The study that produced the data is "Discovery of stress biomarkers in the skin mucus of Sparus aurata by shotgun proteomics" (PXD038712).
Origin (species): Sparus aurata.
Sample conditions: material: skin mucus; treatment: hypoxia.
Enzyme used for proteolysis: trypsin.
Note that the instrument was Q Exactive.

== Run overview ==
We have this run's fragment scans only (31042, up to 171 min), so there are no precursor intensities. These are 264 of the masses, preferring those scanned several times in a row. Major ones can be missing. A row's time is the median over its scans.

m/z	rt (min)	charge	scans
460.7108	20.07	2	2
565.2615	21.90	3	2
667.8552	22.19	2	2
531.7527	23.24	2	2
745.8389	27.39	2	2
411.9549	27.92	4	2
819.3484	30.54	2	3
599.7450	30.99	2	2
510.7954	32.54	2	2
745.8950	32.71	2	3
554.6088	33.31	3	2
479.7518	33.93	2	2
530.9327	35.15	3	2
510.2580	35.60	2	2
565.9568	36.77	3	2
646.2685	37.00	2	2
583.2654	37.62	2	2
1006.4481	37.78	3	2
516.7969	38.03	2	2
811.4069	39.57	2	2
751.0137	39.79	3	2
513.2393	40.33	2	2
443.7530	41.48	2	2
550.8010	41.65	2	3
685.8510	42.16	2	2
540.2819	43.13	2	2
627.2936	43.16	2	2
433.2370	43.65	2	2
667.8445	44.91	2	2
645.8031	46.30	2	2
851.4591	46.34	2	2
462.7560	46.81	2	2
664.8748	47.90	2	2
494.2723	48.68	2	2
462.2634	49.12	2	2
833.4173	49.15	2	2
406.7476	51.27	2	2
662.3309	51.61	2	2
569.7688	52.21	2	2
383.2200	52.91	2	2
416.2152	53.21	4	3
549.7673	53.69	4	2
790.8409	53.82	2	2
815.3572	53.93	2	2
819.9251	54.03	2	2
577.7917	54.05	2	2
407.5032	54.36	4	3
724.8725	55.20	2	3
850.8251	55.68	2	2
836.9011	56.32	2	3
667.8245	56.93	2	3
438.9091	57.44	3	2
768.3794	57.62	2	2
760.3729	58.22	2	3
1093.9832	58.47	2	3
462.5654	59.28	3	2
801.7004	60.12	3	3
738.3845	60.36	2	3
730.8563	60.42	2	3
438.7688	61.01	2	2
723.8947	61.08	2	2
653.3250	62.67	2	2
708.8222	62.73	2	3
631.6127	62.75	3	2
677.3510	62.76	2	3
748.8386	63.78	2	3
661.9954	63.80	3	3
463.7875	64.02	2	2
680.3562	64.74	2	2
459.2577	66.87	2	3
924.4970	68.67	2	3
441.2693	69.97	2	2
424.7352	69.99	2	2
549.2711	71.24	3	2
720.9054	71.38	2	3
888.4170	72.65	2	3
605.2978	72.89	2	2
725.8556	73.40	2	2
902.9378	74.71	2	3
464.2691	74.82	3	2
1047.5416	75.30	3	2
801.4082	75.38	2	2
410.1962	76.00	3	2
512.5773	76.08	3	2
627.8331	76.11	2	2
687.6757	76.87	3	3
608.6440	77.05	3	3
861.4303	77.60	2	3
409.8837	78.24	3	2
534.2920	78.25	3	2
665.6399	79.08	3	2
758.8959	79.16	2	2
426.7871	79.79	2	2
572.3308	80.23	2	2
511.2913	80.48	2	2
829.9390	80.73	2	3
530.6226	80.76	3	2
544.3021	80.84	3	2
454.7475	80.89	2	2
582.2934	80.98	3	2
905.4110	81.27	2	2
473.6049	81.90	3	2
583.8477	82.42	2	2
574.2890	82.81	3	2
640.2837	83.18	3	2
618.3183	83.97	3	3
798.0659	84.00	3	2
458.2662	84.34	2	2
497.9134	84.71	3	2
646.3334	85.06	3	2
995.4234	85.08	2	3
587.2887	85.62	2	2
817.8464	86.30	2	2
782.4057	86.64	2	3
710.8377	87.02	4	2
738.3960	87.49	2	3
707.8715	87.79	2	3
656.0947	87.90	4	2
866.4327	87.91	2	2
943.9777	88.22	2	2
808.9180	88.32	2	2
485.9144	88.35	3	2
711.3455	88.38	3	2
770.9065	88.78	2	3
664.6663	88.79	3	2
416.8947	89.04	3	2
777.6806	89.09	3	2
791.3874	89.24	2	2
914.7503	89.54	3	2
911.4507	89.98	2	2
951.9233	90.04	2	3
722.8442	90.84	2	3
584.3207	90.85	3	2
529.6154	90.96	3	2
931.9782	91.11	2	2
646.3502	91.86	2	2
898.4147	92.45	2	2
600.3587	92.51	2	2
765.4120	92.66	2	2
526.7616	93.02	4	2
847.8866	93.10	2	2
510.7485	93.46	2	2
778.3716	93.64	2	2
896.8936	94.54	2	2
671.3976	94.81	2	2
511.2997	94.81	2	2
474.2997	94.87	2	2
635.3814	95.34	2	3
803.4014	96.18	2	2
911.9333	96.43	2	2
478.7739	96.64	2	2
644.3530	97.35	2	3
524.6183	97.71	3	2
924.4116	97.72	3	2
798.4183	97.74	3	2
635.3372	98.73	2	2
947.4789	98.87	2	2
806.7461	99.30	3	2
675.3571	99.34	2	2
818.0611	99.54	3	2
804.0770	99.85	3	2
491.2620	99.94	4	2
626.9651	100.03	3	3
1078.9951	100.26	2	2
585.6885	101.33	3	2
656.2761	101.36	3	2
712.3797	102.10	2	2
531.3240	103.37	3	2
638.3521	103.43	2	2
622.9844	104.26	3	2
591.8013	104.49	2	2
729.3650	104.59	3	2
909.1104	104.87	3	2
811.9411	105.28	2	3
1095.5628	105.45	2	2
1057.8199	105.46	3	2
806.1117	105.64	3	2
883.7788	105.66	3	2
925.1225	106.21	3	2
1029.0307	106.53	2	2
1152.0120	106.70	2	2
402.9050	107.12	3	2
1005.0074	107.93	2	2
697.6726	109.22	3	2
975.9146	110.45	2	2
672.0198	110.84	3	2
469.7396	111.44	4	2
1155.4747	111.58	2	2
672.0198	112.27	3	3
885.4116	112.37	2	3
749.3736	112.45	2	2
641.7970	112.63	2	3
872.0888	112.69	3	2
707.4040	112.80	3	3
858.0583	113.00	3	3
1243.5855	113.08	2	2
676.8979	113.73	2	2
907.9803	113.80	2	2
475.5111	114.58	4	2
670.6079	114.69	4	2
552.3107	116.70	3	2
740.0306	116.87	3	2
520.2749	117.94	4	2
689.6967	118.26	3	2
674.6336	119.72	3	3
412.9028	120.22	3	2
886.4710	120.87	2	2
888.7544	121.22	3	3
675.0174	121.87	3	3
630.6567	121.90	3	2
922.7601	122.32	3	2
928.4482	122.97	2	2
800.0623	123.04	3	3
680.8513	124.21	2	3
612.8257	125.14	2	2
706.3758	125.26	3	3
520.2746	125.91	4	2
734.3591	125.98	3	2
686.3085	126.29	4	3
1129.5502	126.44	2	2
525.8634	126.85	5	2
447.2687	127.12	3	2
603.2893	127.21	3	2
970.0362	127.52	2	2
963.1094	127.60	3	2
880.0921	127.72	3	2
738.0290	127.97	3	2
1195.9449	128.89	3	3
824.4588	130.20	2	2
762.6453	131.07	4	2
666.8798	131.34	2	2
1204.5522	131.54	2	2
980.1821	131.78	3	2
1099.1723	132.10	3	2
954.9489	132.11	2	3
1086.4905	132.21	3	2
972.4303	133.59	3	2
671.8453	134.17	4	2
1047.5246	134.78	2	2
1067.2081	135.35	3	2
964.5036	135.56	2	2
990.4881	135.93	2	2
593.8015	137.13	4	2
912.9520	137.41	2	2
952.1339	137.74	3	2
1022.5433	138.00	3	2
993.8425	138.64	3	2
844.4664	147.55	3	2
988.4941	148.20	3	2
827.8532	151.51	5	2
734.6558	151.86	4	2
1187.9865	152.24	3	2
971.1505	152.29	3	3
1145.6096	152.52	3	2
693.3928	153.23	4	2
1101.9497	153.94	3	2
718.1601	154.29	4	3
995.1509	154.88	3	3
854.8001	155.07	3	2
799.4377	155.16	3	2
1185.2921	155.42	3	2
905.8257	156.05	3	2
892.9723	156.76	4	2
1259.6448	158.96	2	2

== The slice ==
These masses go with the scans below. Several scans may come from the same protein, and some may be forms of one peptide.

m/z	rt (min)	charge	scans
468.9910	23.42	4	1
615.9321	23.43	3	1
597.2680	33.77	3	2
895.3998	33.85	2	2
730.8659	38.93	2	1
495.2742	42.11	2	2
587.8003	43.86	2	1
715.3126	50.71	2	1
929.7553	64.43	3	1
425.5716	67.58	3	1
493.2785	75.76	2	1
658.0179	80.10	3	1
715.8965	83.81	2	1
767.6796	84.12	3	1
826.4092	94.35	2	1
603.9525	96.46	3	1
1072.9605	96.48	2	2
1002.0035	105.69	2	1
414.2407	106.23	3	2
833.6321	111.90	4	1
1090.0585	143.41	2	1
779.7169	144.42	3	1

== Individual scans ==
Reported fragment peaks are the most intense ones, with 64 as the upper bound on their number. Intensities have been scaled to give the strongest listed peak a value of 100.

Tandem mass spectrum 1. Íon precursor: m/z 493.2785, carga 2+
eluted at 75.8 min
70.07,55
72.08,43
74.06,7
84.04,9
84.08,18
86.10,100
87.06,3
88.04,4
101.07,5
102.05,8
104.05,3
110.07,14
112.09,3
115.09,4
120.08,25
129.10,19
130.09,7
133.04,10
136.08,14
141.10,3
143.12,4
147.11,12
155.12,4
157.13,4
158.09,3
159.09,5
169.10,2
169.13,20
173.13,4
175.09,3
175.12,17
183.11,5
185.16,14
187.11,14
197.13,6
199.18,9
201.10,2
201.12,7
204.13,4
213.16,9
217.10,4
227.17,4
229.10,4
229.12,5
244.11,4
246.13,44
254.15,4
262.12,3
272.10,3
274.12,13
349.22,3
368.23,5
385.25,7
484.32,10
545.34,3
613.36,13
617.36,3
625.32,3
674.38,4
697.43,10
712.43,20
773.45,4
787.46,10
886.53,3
Identified fragments: imm. L/I (86.10); imm. P (70.07); a2 (246.13); imm. V (72.08); int(VP-CO) (169.13); y6 (712.43); y1 (175.12); int(LV-CO) (185.16); b2 (274.12); y5 (613.36); y4 (484.32); a1 (133.04); int(LV) (213.16); imm. E-H2O (84.04); imm. E (102.05); y3 (385.25); int(VE-CO) (201.12); int(VP) (197.13); y3-NH3 (368.23); int(VE) (229.12); imm. R-NH3 (112.09); y1-NH3 (158.09)
Possible peptides:
#1 C[Carbamidomethyl]LVEVPLR - secure

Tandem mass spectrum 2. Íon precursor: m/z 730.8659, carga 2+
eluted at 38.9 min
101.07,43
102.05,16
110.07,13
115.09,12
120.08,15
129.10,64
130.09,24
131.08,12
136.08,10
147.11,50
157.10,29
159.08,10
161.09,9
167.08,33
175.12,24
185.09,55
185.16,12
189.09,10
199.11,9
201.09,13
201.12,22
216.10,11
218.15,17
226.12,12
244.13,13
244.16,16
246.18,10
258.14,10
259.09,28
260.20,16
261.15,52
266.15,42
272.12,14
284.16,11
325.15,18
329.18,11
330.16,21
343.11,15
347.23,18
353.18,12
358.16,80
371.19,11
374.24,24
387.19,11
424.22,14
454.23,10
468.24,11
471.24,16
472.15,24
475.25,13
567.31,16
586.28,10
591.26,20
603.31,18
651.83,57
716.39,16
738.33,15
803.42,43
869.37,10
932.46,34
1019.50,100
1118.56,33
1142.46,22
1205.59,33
Identified fragments: y9 (1019.50); y1-H2O (129.10); y12^2 (651.83); y1 (147.11); y7 (803.42); imm. Q (101.07); int(PSV-H2O) (266.15); y8 (932.46); y11 (1205.59); y10 (1118.56); y1-NH3 (130.09); y2-NH3 (201.12); y3-NH3 (330.16); y5 (603.31); b4-H2O (325.15); y2 (218.15); y6 (716.39); imm. E (102.05); int(SPS) (272.12); b5-H2O (424.22); y4 (475.25); a2 (131.08); int(PSV) (284.16); int(SPSV) (371.19); y3-H2O (329.18); y5-NH3 (586.28); b2 (159.08)
Possible peptides:
#1 ASPSVSESLQQEAK - secure

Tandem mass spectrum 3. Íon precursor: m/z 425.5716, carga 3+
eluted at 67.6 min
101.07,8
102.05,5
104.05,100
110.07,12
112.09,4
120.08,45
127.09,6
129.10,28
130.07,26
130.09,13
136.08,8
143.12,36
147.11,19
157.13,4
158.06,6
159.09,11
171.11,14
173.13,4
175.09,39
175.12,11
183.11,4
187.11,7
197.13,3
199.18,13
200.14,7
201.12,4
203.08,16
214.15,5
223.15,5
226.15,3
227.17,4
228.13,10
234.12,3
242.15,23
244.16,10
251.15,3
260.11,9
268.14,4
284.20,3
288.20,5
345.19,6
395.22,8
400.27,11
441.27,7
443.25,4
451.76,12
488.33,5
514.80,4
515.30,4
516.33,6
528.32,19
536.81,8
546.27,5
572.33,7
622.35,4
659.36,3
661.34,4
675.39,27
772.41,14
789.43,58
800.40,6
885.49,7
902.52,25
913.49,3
Identified fragments: imm. M (104.05); y6 (789.43); imm. F (120.08); a2 (175.09); int(GI-CO) (143.12); y1-H2O (129.10); y5 (675.39); y7 (902.52); int(AGI) (242.15); y4 (528.32); y1 (147.11); b2 (203.08); y6-NH3 (772.41); int(GI) (171.11); y1-NH3 (130.09); int(II-CO) (199.18); y7^2 (451.76); y3 (400.27); int(IN) (228.13); y2 (244.16); b3 (260.11); y9^2 (536.81); imm. Q (101.07); y6^2 (395.22); int(IN-CO) (200.14); y7-NH3 (885.49); y10^2 (572.33); int(NFQR) (546.27); imm. R-NH3 (112.09); y7-NH3^2 (443.25); int(II) (227.17); int(GII) (284.20); y2-H2O (226.15)
Possible peptides:
#1 MAGIINFQRPK - secure

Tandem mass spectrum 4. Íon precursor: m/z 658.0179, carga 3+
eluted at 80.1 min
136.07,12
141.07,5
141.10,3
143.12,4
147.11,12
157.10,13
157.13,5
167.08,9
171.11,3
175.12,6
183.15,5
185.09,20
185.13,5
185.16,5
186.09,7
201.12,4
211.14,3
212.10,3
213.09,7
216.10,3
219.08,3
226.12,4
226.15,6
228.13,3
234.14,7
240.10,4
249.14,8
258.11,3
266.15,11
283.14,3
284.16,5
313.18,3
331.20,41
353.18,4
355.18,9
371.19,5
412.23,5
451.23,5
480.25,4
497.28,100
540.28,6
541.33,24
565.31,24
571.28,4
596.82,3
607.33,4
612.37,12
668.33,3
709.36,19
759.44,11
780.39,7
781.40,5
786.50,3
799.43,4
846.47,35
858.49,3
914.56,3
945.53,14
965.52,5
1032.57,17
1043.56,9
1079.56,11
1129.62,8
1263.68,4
Identified fragments: y4 (497.28); y6 (709.36); b10 (1079.56); y6^2 (355.18); y4^2 (249.14); y7 (780.39); b10^2 (540.28); b2 (226.15); y1 (175.12); b9 (965.52); b3 (412.23); y4-NH3 (480.25); b12 (1263.68); b11^2 (596.82); int(TGG) (216.10)
Possible peptides:
#1 KPWPITGGQNLAPDPPQR - probable

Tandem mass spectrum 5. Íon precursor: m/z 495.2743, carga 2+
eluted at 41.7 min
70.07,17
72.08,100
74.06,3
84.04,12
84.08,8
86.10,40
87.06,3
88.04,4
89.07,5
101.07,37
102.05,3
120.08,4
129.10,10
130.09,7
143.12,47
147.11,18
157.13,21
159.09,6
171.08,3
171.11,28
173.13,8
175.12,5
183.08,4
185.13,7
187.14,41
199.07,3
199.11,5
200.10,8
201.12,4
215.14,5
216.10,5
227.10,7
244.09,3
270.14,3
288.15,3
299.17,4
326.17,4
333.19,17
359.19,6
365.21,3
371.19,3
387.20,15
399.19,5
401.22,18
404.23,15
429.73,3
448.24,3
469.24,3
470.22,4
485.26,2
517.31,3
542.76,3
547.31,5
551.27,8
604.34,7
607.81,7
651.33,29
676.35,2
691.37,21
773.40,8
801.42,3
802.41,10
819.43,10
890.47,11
Identified fragments: imm. V (72.08); a2 (143.12); imm. L/I (86.10); imm. Q (101.07); b2 (171.11); y6 (691.37); int(LA-CO) (157.13); y7-H2O^2 (401.22); y1 (147.11); y2 (333.19); y3 (404.23); y3-NH3 (387.20); imm. Q-NH3 (84.04); y8 (890.47); y7 (819.43); y1-H2O (129.10); y7-NH3 (802.41); int(AQ) (200.10); int(SL-CO) (173.13); imm. K-NH3 (84.08); y1-NH3 (130.09); y5 (604.34); int(LA) (185.13); imm. W (159.09); int(SSLA) (359.19); int(QS) (216.10); int(SL) (201.12); b3 (299.17); y4 (517.31); int(SSL) (288.15); int(SSL-H2O) (270.14); y7-H2O (801.42)
Possible peptides:
#1 VAQSSLAWK - secure

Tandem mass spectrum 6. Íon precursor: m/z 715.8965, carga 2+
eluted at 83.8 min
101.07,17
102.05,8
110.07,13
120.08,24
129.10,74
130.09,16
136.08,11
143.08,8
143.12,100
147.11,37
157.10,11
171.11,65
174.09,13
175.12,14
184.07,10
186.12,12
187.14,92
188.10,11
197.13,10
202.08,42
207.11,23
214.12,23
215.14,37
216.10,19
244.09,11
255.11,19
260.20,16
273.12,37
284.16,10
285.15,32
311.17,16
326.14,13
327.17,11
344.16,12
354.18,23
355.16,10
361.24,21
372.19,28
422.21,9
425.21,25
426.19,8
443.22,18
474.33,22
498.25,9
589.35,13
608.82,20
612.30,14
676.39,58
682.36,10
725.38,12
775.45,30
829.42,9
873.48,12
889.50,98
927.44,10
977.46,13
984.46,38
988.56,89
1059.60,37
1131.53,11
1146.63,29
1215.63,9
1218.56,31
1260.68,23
Identified fragments: a2 (143.12); y8 (889.50); int(LT-CO) (187.14); y9 (988.56); y1-H2O (129.10); b2 (171.11); y6 (676.39); int(NS) (202.08); int(NSA) (273.12); y10 (1059.60); y1 (147.11); int(LT) (215.14); b3 (285.15); y7 (775.45); y11 (1146.63); b4 (372.19); b5-H2O (425.21); y12 (1260.68); b4-H2O (354.18); int(VN) (214.12); y4 (474.33); y3 (361.24); int(NSA-H2O) (255.11); b5 (443.22); y2 (260.20); y1-NH3 (130.09); y5 (589.35); int(NS-CO) (174.09); int(VN-CO) (186.12); b4-NH3 (355.16); int(NS-H2O) (184.07); int(LT-H2O) (197.13); b5-NH3 (426.19)
Possible peptides:
#1 AVNSAVNVSDLTLK - secure

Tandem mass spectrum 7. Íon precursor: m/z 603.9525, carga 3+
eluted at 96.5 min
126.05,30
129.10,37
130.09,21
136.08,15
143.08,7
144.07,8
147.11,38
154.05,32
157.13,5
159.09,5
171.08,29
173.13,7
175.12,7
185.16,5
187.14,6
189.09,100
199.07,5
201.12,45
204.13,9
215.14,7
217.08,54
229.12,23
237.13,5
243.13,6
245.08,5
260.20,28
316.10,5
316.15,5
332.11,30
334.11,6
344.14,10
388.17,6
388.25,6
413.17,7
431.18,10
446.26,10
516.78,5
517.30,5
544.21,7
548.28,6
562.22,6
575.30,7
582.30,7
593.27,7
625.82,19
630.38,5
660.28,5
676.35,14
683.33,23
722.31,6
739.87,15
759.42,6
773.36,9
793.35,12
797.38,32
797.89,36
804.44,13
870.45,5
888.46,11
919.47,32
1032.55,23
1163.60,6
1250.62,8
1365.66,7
Identified fragments: a2 (189.09); b2 (217.08); int(DL-CO) (201.12); y1 (147.11); y1-H2O (129.10); y14^2+i (797.89); y8 (919.47); y14^2 (797.38); b3 (332.11); y2 (260.20); y9 (1032.55); y12^2 (683.33); int(DL) (229.12); y1-NH3 (130.09); y11^2 (625.82); y13^2 (739.87); y6 (676.35); y7 (804.44); int(DLD) (344.14); y4 (446.26); int(DLDS) (431.18); y11 (1250.62); y12 (1365.66); y5 (575.30); int(EI-CO) (215.14); y10^2 (582.30); int(DSM) (334.11); y10 (1163.60); int(EI) (243.13); int(DSM-H2O) (316.10); int(LDS) (316.15); int(ED) (245.08); b2-H2O (199.07); y9^2 (516.78)
Possible peptides:
#1 SEDLDSMIDKTEGEIK - secure

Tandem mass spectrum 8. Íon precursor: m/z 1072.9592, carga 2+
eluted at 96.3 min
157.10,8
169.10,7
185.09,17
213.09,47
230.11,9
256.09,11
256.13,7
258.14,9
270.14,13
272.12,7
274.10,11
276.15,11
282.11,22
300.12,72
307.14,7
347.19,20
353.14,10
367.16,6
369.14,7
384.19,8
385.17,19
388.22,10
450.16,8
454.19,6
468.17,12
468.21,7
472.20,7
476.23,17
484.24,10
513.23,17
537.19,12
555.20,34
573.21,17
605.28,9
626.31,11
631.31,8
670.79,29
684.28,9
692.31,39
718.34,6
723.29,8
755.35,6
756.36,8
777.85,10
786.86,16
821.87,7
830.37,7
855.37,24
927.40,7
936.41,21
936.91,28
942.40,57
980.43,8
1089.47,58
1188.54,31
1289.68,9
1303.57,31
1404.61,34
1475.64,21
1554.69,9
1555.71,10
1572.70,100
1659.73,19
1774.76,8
Identified fragments: y14 (1572.70); int(SPD) (300.12); y9 (1089.47); y8 (942.40); int(PD) (213.09); y6 (692.31); y12 (1404.61); b6-H2O (555.20); y10 (1188.54); y11 (1303.57); y17^2+i (936.91); y7 (855.37); int(SPD-H2O) (282.11); y17^2 (936.41); y13 (1475.64); y3 (347.19); y15 (1659.73); int(PATD) (385.17); y4 (476.23); int(SP) (185.09); b6 (573.21); y14^2 (786.86); int(PAT) (270.14); b5-H2O (468.17); b3-H2O (256.09); y2 (276.15); b3 (274.10); int(PATDV) (484.24); b4-H2O (353.14); y14-H2O^2 (777.85); y2-H2O (258.14); y5 (605.28); y14-H2O (1554.69); b8-H2O (723.29); y16 (1774.76); int(SP-CO) (157.10); int(PATDVF) (631.31); y17-H2O^2 (927.40); y15^2 (830.37); int(SPA) (256.13); int(PDSPA) (468.21); int(PA) (169.10)
Possible peptides:
#1 EGSPDSPATDVFSYSEEAEK - secure

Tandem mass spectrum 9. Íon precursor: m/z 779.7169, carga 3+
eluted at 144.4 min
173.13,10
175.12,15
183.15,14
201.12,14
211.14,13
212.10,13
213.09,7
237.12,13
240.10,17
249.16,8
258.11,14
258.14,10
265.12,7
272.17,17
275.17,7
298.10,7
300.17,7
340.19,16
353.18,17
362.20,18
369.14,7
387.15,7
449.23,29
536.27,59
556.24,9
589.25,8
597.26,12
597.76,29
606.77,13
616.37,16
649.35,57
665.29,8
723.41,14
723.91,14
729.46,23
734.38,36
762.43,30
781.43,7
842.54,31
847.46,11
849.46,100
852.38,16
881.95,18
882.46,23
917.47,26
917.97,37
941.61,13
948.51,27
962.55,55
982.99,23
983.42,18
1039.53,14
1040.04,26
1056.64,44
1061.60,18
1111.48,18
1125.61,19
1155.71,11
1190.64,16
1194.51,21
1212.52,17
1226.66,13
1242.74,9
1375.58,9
Identified fragments: y8 (849.46); y5 (536.27); y6 (649.35); y9 (962.55); y13-H2O^2 (734.38); y7 (762.43); b10-H2O^2 (597.76); y4 (449.23); b10-H2O (1194.51); y10 (1125.61); b9 (1111.48); b8 (983.42); y3 (362.20); b10 (1212.52); a2 (272.17); b7 (852.38); int(LS) (201.12); y11 (1226.66); int(TY-CO) (237.12); b10^2 (606.77); b4 (597.26); y2-NH3 (258.14); int(LS-CO) (173.13); b9^2 (556.24); b11 (1375.58); int(TY) (265.12); y2 (275.17); b2 (300.17); int(C[Carbamidomethyl]H) (298.10)
Possible peptides:
#1 WLC[Carbamidomethyl]HPSAMQTYLSLLSSSQK - secure

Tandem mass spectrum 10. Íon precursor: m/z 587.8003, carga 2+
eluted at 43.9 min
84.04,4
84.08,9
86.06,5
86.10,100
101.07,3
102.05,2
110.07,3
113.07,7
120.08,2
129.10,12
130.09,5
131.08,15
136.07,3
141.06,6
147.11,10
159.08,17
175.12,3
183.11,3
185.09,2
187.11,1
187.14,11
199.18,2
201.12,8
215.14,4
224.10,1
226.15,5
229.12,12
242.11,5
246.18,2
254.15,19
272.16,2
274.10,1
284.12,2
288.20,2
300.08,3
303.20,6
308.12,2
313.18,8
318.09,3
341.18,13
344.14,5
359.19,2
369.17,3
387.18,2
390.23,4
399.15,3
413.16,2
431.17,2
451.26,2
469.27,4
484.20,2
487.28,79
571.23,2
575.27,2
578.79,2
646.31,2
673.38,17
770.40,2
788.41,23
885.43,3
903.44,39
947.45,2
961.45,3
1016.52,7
Identified fragments: imm. L/I (86.10); y5 (487.28); y9 (903.44); y8 (788.41); b3-H2O (254.15); y7 (673.38); b2 (159.08); a2 (131.08); int(VPSG) (341.18); y1-H2O (129.10); int(LD) (229.12); int(TL-CO) (187.14); y1 (147.11); imm. K-NH3 (84.08); int(LD-CO) (201.12); y10 (1016.52); y3 (303.20); b2-H2O (141.06); int(LDD) (344.14); int(PSG) (242.11); y1-NH3 (130.09); int(TL) (215.14); y4 (390.23); y5-H2O (469.27); y9-H2O (885.43); int(DDS-H2O) (300.08); b4-H2O (369.17); int(DDS) (318.09); y2 (246.18); b4 (387.18); parent-H2O^2 (578.79); int(PS) (185.09); b5-H2O (484.20); a4 (359.19); int(LDDS) (431.17); b6-H2O (571.23); b3 (272.16); y8-H2O (770.40); int(SV) (187.11); int(PSG-H2O) (224.10)
Possible peptides:
#1 GTLDDSVPSGVK - secure

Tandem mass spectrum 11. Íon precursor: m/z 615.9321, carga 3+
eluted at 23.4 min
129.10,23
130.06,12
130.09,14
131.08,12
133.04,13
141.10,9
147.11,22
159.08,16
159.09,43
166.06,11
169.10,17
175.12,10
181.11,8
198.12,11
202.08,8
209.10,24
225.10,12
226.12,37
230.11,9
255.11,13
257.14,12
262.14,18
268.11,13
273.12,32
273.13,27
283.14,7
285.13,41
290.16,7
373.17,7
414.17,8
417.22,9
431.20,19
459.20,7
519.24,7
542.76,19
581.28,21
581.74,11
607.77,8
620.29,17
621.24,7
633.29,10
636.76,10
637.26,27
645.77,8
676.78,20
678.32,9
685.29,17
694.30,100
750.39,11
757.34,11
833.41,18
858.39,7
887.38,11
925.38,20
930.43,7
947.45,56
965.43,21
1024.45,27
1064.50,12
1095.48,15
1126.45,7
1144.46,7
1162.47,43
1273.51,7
Identified fragments: y12^2 (694.30); imm. W (159.09); y10 (1162.47); int(PQ) (226.12); b3 (273.12); y11-NH3^2 (637.26); y1-H2O (129.10); y1 (147.11); a4 (431.20); y2 (262.14); y5 (620.29); y12-H2O^2 (685.29); b2 (159.08); y1-NH3 (130.09); b3-H2O (255.11); imm. C(cam) (133.04); a2 (131.08); y6 (757.34); int(PQ-CO) (198.12); y10^2 (581.74); y11-H2O^2 (636.76); int(TQ) (230.11); y11^2 (645.77); int(SN) (202.08); b4 (459.20); y4 (519.24); y11-NH3 (1273.51); y7 (858.39); y3-H2O (373.17); y10-H2O (1144.46); int(PQG) (283.14)
Possible peptides:
#1 ASNWPQGSC[Carbamidomethyl]THTQEDK - secure

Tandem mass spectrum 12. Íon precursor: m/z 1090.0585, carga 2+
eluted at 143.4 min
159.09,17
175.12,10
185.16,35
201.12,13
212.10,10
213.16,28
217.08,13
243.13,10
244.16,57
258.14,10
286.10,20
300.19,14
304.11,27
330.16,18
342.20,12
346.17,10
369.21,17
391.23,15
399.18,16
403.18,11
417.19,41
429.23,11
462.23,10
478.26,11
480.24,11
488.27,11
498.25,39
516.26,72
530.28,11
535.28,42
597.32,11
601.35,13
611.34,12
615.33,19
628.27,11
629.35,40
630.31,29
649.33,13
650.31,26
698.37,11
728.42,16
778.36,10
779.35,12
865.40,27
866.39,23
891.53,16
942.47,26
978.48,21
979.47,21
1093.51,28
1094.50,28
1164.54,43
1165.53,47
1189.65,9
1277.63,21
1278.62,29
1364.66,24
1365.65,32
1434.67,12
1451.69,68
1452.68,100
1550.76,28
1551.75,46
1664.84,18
Identified fragments: y14+i (1452.68); b5 (516.26); y14 (1451.69); y2 (244.16); y15+i (1551.75); y11 (1164.54); y5 (535.28); int(ISSE) (417.19); b6 (629.35); b5-H2O (498.25); a2 (185.16); y12-H2O^2 (630.31); b2 (213.16); y10 (1093.51); y15 (1550.76); y8 (865.40); int(SSE) (304.11); y13 (1364.66); y12 (1277.63); y9 (978.48); int(SSE-H2O) (286.10); int(SEL) (330.16); b4-H2O (369.21); b7 (728.42); y3 (391.23); b3 (300.19); int(IS) (201.12); y6 (649.33); int(SE) (217.08); a6 (601.35); y14-NH3 (1434.67); b6-H2O (611.34); int(ELV) (342.20); a5 (488.27); int(SELV) (429.23); y4 (478.26); int(EL) (243.13); y7 (778.36)
Possible peptides:
#1 VISSELVSSLADLSENGSFPK - secure

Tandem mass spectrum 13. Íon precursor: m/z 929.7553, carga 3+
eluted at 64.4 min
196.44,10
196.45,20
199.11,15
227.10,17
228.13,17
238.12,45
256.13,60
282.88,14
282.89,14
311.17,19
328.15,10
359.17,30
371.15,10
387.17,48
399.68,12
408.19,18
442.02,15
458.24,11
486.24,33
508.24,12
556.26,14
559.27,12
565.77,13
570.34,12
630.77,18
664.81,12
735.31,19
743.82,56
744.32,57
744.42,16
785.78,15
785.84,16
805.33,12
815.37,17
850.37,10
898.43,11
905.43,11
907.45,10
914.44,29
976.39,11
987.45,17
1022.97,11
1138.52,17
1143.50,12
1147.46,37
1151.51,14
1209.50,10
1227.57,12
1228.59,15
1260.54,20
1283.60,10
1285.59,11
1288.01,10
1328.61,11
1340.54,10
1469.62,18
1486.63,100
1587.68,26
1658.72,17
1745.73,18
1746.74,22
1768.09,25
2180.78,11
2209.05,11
Identified fragments: y13 (1486.63); b3 (256.13); y13^2+i (744.32); y13^2 (743.82); b4 (387.17); b3-H2O (238.12); y10 (1147.46); b5 (486.24); a4 (359.17); b10 (914.44); y14 (1587.68); y11 (1260.54); y13-NH3^2 (735.31); y13-NH3 (1469.62); y11^2 (630.77); y15 (1658.72); b9 (815.37); int(PE) (227.10); a3 (228.13); int(TP) (199.11); y22^2 (1151.51); y6 (805.33); y4 (508.24); y8 (976.39); a5 (458.24); b14-H2O (1283.60); int(TPE) (328.15)
Possible peptides:
#1 PSAMVGNSAVQSATPELGNGNHC[Carbamidomethyl]ETMK - secure

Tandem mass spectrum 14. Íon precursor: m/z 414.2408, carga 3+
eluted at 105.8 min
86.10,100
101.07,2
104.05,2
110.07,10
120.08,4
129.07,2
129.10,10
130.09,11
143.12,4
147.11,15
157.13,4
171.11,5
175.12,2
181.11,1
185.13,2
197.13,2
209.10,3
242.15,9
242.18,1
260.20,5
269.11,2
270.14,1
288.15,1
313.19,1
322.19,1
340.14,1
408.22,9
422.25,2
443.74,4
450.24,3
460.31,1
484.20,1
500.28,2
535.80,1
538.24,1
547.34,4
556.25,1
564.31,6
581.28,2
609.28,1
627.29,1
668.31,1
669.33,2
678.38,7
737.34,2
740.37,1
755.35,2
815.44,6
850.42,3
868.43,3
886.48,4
Identified fragments: imm. L/I (86.10); y1 (147.11); y1-NH3 (130.09); imm. H (110.07); y1-H2O (129.10); b3 (242.15); y7^2 (408.22); y6 (678.38); y11^2 (564.31); y7 (815.44); y2 (260.20); b2 (171.11); y8^2 (443.74); y8 (886.48); y5 (547.34); int(AL-CO) (157.13); a2 (143.12); b9-H2O (850.42); int(AH) (209.10); b9 (868.43); int(HM) (269.11); int(GA-CO) (101.07); int(AL) (185.13); y9^2 (500.28); int(GA) (129.07); imm. M (104.05); int(GALA) (313.19); int(LAH) (322.19); y4 (460.31); y10^2 (535.80); int(SSL) (288.15); int(AHM) (340.14); int(SSL-H2O) (270.14); y2-H2O (242.18); int(AH-CO) (181.11)
Possible peptides:
#1 LGALAHMSSLLK - secure

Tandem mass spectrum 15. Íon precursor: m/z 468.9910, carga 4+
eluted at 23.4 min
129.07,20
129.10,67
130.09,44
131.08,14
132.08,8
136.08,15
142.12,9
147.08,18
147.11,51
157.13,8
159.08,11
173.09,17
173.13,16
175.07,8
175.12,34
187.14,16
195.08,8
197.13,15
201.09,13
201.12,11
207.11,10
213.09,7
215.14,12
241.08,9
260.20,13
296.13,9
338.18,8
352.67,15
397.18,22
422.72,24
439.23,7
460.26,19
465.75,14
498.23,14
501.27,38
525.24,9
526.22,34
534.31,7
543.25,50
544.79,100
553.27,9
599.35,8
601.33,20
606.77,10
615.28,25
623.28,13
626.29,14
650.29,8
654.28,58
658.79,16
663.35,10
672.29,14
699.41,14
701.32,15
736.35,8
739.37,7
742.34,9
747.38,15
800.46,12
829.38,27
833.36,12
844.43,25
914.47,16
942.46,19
Identified fragments: y9^2 (544.79); y1-H2O (129.10); b5-H2O (654.28); y1 (147.11); int(EREQ) (543.25); y1-NH3 (130.09); y8^2 (501.27); b4-H2O (526.22); b3-H2O (397.18); y10^2 (601.33); y7^2 (465.75); b5 (672.29); y2 (260.20); b2-H2O (241.08)
Possible peptides:
#1 EEREQLSAERQEQIK - probable

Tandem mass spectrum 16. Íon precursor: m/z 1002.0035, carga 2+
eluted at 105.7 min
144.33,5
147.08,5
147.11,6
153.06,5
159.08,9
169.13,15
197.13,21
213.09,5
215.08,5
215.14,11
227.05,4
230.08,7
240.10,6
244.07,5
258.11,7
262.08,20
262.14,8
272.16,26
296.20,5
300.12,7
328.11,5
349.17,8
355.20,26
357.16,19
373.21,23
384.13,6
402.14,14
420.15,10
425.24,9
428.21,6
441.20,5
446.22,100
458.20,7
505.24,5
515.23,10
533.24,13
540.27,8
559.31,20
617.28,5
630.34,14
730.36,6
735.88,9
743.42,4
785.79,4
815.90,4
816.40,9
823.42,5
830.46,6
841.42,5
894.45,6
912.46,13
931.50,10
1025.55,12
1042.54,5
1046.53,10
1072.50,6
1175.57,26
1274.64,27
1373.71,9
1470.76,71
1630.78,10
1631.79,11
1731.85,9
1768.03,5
Identified fragments: y4 (446.22); y14 (1470.76); y12 (1274.64); y11 (1175.57); b3 (272.16); b4-H2O (355.20); b4 (373.21); int(PV) (197.13); y5 (559.31); int(TC[Carbamidomethyl]) (262.08); int(C[Carbamidomethyl]PV) (357.16); int(PV-CO) (169.13); y6 (630.34); b5 (533.24); y15+i (1631.79); int(IT) (215.14); y10 (1046.53); y9 (931.50); y15 (1630.78); b5-H2O (515.23); y14^2 (735.88); b2 (159.08); y13 (1373.71); y16 (1731.85); int(PVVE) (425.24); y3 (349.17); y2 (262.14); int(PVVED) (540.27); int(PSD) (300.12); int(TC[Carbamidomethyl]PV) (458.20); y8 (830.46); y1 (147.11); y4-H2O (428.21); b10 (1072.50); int(TC[Carbamidomethyl]-H2O) (244.07); int(PVV) (296.20); a5 (505.24); y15^2 (815.90); y7 (743.42)
Possible peptides:
#1 SAITC[Carbamidomethyl]PVVEDTSLALPSDK - secure

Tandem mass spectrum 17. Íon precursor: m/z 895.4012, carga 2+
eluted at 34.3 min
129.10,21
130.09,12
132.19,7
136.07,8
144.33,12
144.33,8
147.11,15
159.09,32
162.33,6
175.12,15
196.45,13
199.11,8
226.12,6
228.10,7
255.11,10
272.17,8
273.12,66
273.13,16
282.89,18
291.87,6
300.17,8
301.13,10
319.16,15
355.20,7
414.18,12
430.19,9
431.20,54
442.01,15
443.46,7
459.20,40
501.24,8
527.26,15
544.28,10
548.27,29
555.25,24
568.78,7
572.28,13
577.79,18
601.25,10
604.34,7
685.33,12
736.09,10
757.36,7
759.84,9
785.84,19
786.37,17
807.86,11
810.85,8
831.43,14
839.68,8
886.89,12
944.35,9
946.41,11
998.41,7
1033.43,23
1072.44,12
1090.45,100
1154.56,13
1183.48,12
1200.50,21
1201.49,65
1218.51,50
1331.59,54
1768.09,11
Identified fragments: y10 (1090.45); b3 (273.12); y11-NH3 (1201.49); a4 (431.20); y12 (1331.59); y11 (1218.51); b4 (459.20); imm. W (159.09); y5 (548.27); b5-NH3 (555.25); y9 (1033.43); y1-H2O (129.10); y11-H2O (1200.50); y7 (786.37); int(NW-CO) (273.13); y3 (319.16); y1 (147.11); b5 (572.28); y6 (685.33); y10-H2O (1072.44); y1-NH3 (130.09); y8 (946.41); b3-H2O (255.11); y11-NH3^2 (601.25); int(NW) (301.13); a5 (544.28); y4-NH3 (430.19); int(WL-CO) (272.17); int(WL) (300.17); int(SNWL) (501.24); b7 (757.36)
Possible peptides:
#1 ASNWLQGSC[Carbamidomethyl]THTQGDK - secure

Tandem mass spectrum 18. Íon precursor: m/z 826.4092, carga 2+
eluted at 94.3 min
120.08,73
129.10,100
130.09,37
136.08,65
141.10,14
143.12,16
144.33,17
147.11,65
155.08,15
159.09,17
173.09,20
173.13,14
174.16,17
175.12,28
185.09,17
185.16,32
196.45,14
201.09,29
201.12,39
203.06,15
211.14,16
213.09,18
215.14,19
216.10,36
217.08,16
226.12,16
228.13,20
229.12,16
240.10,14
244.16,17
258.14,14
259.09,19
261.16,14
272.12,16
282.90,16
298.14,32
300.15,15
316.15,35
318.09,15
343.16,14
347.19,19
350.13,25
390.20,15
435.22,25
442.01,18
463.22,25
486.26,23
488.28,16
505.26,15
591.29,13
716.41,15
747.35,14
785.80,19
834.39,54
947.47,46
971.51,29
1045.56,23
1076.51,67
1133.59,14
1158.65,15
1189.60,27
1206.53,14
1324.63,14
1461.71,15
Identified fragments: y1-H2O (129.10); imm. F (120.08); y10 (1076.51); y1 (147.11); y8 (834.39); y9 (947.47); b2 (201.12); y1-NH3 (130.09); b3 (316.15); b3-H2O (298.14); y11 (1189.60); int(SDF) (350.13); a4 (435.22); b4 (463.22); y3 (347.19); int(AAE) (272.12); int(FLE) (390.20); y5 (505.26); y2-H2O (258.14); y7 (747.35); a2 (173.13)
Possible peptides:
#1 LSDFLELSNQSAAEK - secure

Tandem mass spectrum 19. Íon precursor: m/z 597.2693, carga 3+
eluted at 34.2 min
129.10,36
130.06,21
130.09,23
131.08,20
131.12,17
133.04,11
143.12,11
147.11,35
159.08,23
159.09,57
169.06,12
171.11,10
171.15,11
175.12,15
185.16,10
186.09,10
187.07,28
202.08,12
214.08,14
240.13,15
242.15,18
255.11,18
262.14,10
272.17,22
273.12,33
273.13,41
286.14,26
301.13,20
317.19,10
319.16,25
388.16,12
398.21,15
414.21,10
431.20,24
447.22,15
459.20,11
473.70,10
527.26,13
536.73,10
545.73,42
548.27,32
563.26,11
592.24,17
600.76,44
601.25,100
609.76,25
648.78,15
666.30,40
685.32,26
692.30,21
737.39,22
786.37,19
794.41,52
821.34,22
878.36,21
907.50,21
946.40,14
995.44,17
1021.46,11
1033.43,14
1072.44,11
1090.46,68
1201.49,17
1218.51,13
Same neutral mass as scan 17, in a different charge state and at about the same time. Shared peaks include scan 17's y3, y5, y6, y7, y8, y9, y10 and y11.
Identified fragments: y11-NH3^2 (601.25); y10 (1090.46); imm. W (159.09); y11-H2O^2 (600.76); y10^2 (545.73); int(NW-CO) (273.13); y12^2 (666.30); y1-H2O (129.10); y1 (147.11); b3 (273.12); y5 (548.27); y6 (685.32); y3 (319.16); y11^2 (609.76); a4 (431.20); b2 (159.08); y1-NH3 (130.09); a2 (131.08); int(NW) (301.13); y7 (786.37); int(LQ) (242.15); b3-H2O (255.11); y11-NH3 (1201.49); y4 (447.22); y8 (946.40); y9 (1033.43); y11 (1218.51); int(SN) (202.08); int(SNW) (388.16); y10-H2O (1072.44); imm. C(cam) (133.04); b4 (459.20); int(QG) (186.09); y10-H2O^2 (536.73); y2 (262.14); int(NWL) (414.21); y8^2 (473.70)
Possible peptides:
#1 ASNWLQGSC[Carbamidomethyl]THTQGDK - secure

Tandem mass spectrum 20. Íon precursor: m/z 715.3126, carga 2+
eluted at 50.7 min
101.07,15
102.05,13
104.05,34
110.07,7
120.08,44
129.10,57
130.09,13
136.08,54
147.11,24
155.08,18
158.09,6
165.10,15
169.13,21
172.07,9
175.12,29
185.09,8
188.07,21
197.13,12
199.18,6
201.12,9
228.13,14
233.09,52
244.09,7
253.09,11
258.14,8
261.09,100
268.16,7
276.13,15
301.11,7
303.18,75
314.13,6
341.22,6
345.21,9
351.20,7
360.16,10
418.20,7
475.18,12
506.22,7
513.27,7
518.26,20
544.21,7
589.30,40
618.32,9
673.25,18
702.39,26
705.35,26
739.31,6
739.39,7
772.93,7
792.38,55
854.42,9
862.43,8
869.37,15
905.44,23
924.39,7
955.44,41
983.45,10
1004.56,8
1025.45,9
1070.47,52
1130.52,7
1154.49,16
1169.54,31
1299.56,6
Identified fragments: b2 (261.09); y2 (303.18); y7 (792.38); imm. Y (136.08); a2 (233.09); y9 (1070.47); y8 (955.44); imm. M (104.05); y10 (1169.54); y1 (175.12); y6 (705.35); imm. Q (101.07); imm. E (102.05); b4 (475.18); b3 (360.16); y5 (618.32); int(TV) (201.12); y3 (418.20); int(DQ) (244.09); y1-NH3 (158.09)
Possible peptides:
#1 MEVDYSSTVDQR - probable

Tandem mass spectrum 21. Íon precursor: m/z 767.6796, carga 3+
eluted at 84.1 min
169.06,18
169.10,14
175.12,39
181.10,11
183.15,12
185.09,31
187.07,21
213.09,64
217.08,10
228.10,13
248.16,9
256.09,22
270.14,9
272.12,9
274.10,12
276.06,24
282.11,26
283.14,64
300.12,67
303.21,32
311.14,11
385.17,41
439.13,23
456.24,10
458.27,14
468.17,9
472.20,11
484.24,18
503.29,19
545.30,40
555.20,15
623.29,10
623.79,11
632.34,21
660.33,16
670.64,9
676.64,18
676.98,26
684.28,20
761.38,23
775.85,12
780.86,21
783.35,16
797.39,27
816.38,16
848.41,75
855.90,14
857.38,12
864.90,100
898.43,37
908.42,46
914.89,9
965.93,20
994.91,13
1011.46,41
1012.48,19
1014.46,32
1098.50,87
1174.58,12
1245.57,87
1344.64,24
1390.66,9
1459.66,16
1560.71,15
Compared with scan 8, this peptide measures about 156.11 Da heavier. The peaks in common include scan 8's b3. Shifted by that mass: scan 8's y3 to 503.29 (y4 here), y4 to 632.34 (y5 here), y5 to 761.38 (y6 here), y6 to 848.41 (y7 here), y7 to 1011.46 (y8 here).
Identified fragments: y15^2 (864.90); y10 (1245.57); y9 (1098.50); y7 (848.41); int(SPD) (300.12); int(PD) (213.09); y16^2 (908.42); y8 (1011.46); int(PATD) (385.17); y1 (175.12); y2 (303.21); y18^2 (1014.46); int(SP) (185.09); int(SPD-H2O) (282.11); y18^3+i (676.98); y11 (1344.64); y6 (761.38); b3-H2O (256.09); b2 (187.07); y5 (632.34); y13^2 (780.86); y17^2 (965.93); y4 (503.29); b2-H2O (169.06); y18^3 (676.64); int(PATDV) (484.24); y14^2 (816.38); y12 (1459.66); y13 (1560.71); b6-H2O (555.20); y15-H2O^2 (855.90); int(PA) (169.10); b3 (274.10); y10^2+i (623.79); y10^2 (623.29); int(TD) (217.08); b5-H2O (468.17); int(PAT) (270.14)
Possible peptides:
#1 EGSPDSPATDVFSYSEEAEKR - secure

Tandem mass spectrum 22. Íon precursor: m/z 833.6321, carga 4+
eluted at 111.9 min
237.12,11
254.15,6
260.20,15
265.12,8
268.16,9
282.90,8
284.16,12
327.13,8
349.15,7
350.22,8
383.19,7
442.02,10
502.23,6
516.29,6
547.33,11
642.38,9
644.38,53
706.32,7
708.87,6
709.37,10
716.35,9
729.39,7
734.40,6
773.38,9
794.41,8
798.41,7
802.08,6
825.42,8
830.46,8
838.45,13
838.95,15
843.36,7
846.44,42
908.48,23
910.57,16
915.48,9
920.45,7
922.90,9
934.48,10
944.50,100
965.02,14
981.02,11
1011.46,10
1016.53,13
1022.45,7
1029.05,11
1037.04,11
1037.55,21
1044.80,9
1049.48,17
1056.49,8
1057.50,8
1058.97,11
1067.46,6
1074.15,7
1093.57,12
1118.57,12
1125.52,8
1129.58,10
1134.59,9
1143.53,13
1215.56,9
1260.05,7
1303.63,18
Identified fragments: y5 (644.38); y11 (1303.63); y8 (1016.53); b3-H2O (284.16); y18^2 (1058.97); y4 (547.33); y13^2 (773.38); y12^2 (716.35); b12 (1215.56); int(DPN) (327.13); y6 (830.46); y18^3 (706.32); y22^2 (1260.05)
Possible peptides:
#1 LSTAGVFHTDADPNDNMNQGTEGEWPPFRK - probable

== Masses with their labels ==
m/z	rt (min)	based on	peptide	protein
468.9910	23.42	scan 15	EEREQLSAERQEQIK	SMC3
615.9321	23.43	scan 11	ASNWPQGSC[Carbamidomethyl]THTQEDK	Fucolectin tachylectin-4 pentraxin-1 domain-containing protein (A0A671XPW7)
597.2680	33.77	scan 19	ASNWLQGSC[Carbamidomethyl]THTQGDK	Fucolectin tachylectin-4 pentraxin-1 domain-containing protein (A0A671XPW7)
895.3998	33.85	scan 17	ASNWLQGSC[Carbamidomethyl]THTQGDK	Fucolectin tachylectin-4 pentraxin-1 domain-containing protein (A0A671XPW7)
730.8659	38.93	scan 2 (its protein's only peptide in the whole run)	ASPSVSESLQQEAK	GEMIN5 (rests on one peptide)
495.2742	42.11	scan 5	VAQSSLAWK	Fucolectin tachylectin-4 pentraxin-1 domain-containing protein (A0A671XPW7)
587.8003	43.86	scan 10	GTLDDSVPSGVK	PKP1
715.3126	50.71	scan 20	MEVDYSSTVDQR	PSMD12
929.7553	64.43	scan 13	PSAMVGNSAVQSATPELGNGNHC[Carbamidomethyl]ETMK	CAPRIN1
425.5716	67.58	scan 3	MAGIINFQRPK	PSMD12
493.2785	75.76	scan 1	C[Carbamidomethyl]LVEVPLR	LLGL2
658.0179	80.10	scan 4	KPWPITGGQNLAPDPPQR	LLGL2
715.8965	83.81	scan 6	AVNSAVNVSDLTLK	PKP1
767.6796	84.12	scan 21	EGSPDSPATDVFSYSEEAEKR	PSMD12
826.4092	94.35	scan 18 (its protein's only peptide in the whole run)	LSDFLELSNQSAAEK	ttc3 (rests on one peptide)
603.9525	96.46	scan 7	SEDLDSMIDKTEGEIK	SMC3
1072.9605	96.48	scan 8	EGSPDSPATDVFSYSEEAEK	PSMD12
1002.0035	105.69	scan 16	SAITC[Carbamidomethyl]PVVEDTSLALPSDK	PKP1
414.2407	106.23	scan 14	LGALAHMSSLLK	PKP1
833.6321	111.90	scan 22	LSTAGVFHTDADPNDNMNQGTEGEWPPFRK	LLGL2
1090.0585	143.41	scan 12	VISSELVSSLADLSENGSFPK	PKP1
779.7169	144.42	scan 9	WLC[Carbamidomethyl]HPSAMQTYLSLLSSSQK	PKP1

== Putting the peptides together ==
- Scans 1, 4 and 22: 3 peptides of LLGL scribble cell polarity complex component 2 (LLGL2, A0A671VEN7). These scans cover residues 416-433, 461-490 and 929-936 of its 1007 residues.
- Scans 3, 8, 20 and 21: 4 peptides of 26S proteasome non-ATPase regulatory subunit 12 (PSMD12, A0A2R2YUM9). These scans cover residues 16-27, 330-350 and 409-419 of its 456 residues.
- Scans 5, 11, 17 and 19: 3 peptides of Fucolectin tachylectin-4 pentraxin-1 domain-containing protein (A0A671XPW7). These scans cover residues 30-38, 50-65 and 199-214 of its 322 residues.
- Scans 6, 9, 10, 12, 14 and 16: 6 peptides of Plakophilin 1 (PKP1, A0A671YI06). These scans cover residues 9-27, 236-249, 511-542, 575-586 and 659-679 of its 727 residues.
- Scans 7 and 15: 2 peptides of Structural maintenance of chromosomes protein (SMC3, A0A671VZ42). These scans cover residues 286-300 and 880-895 of its 1217 residues.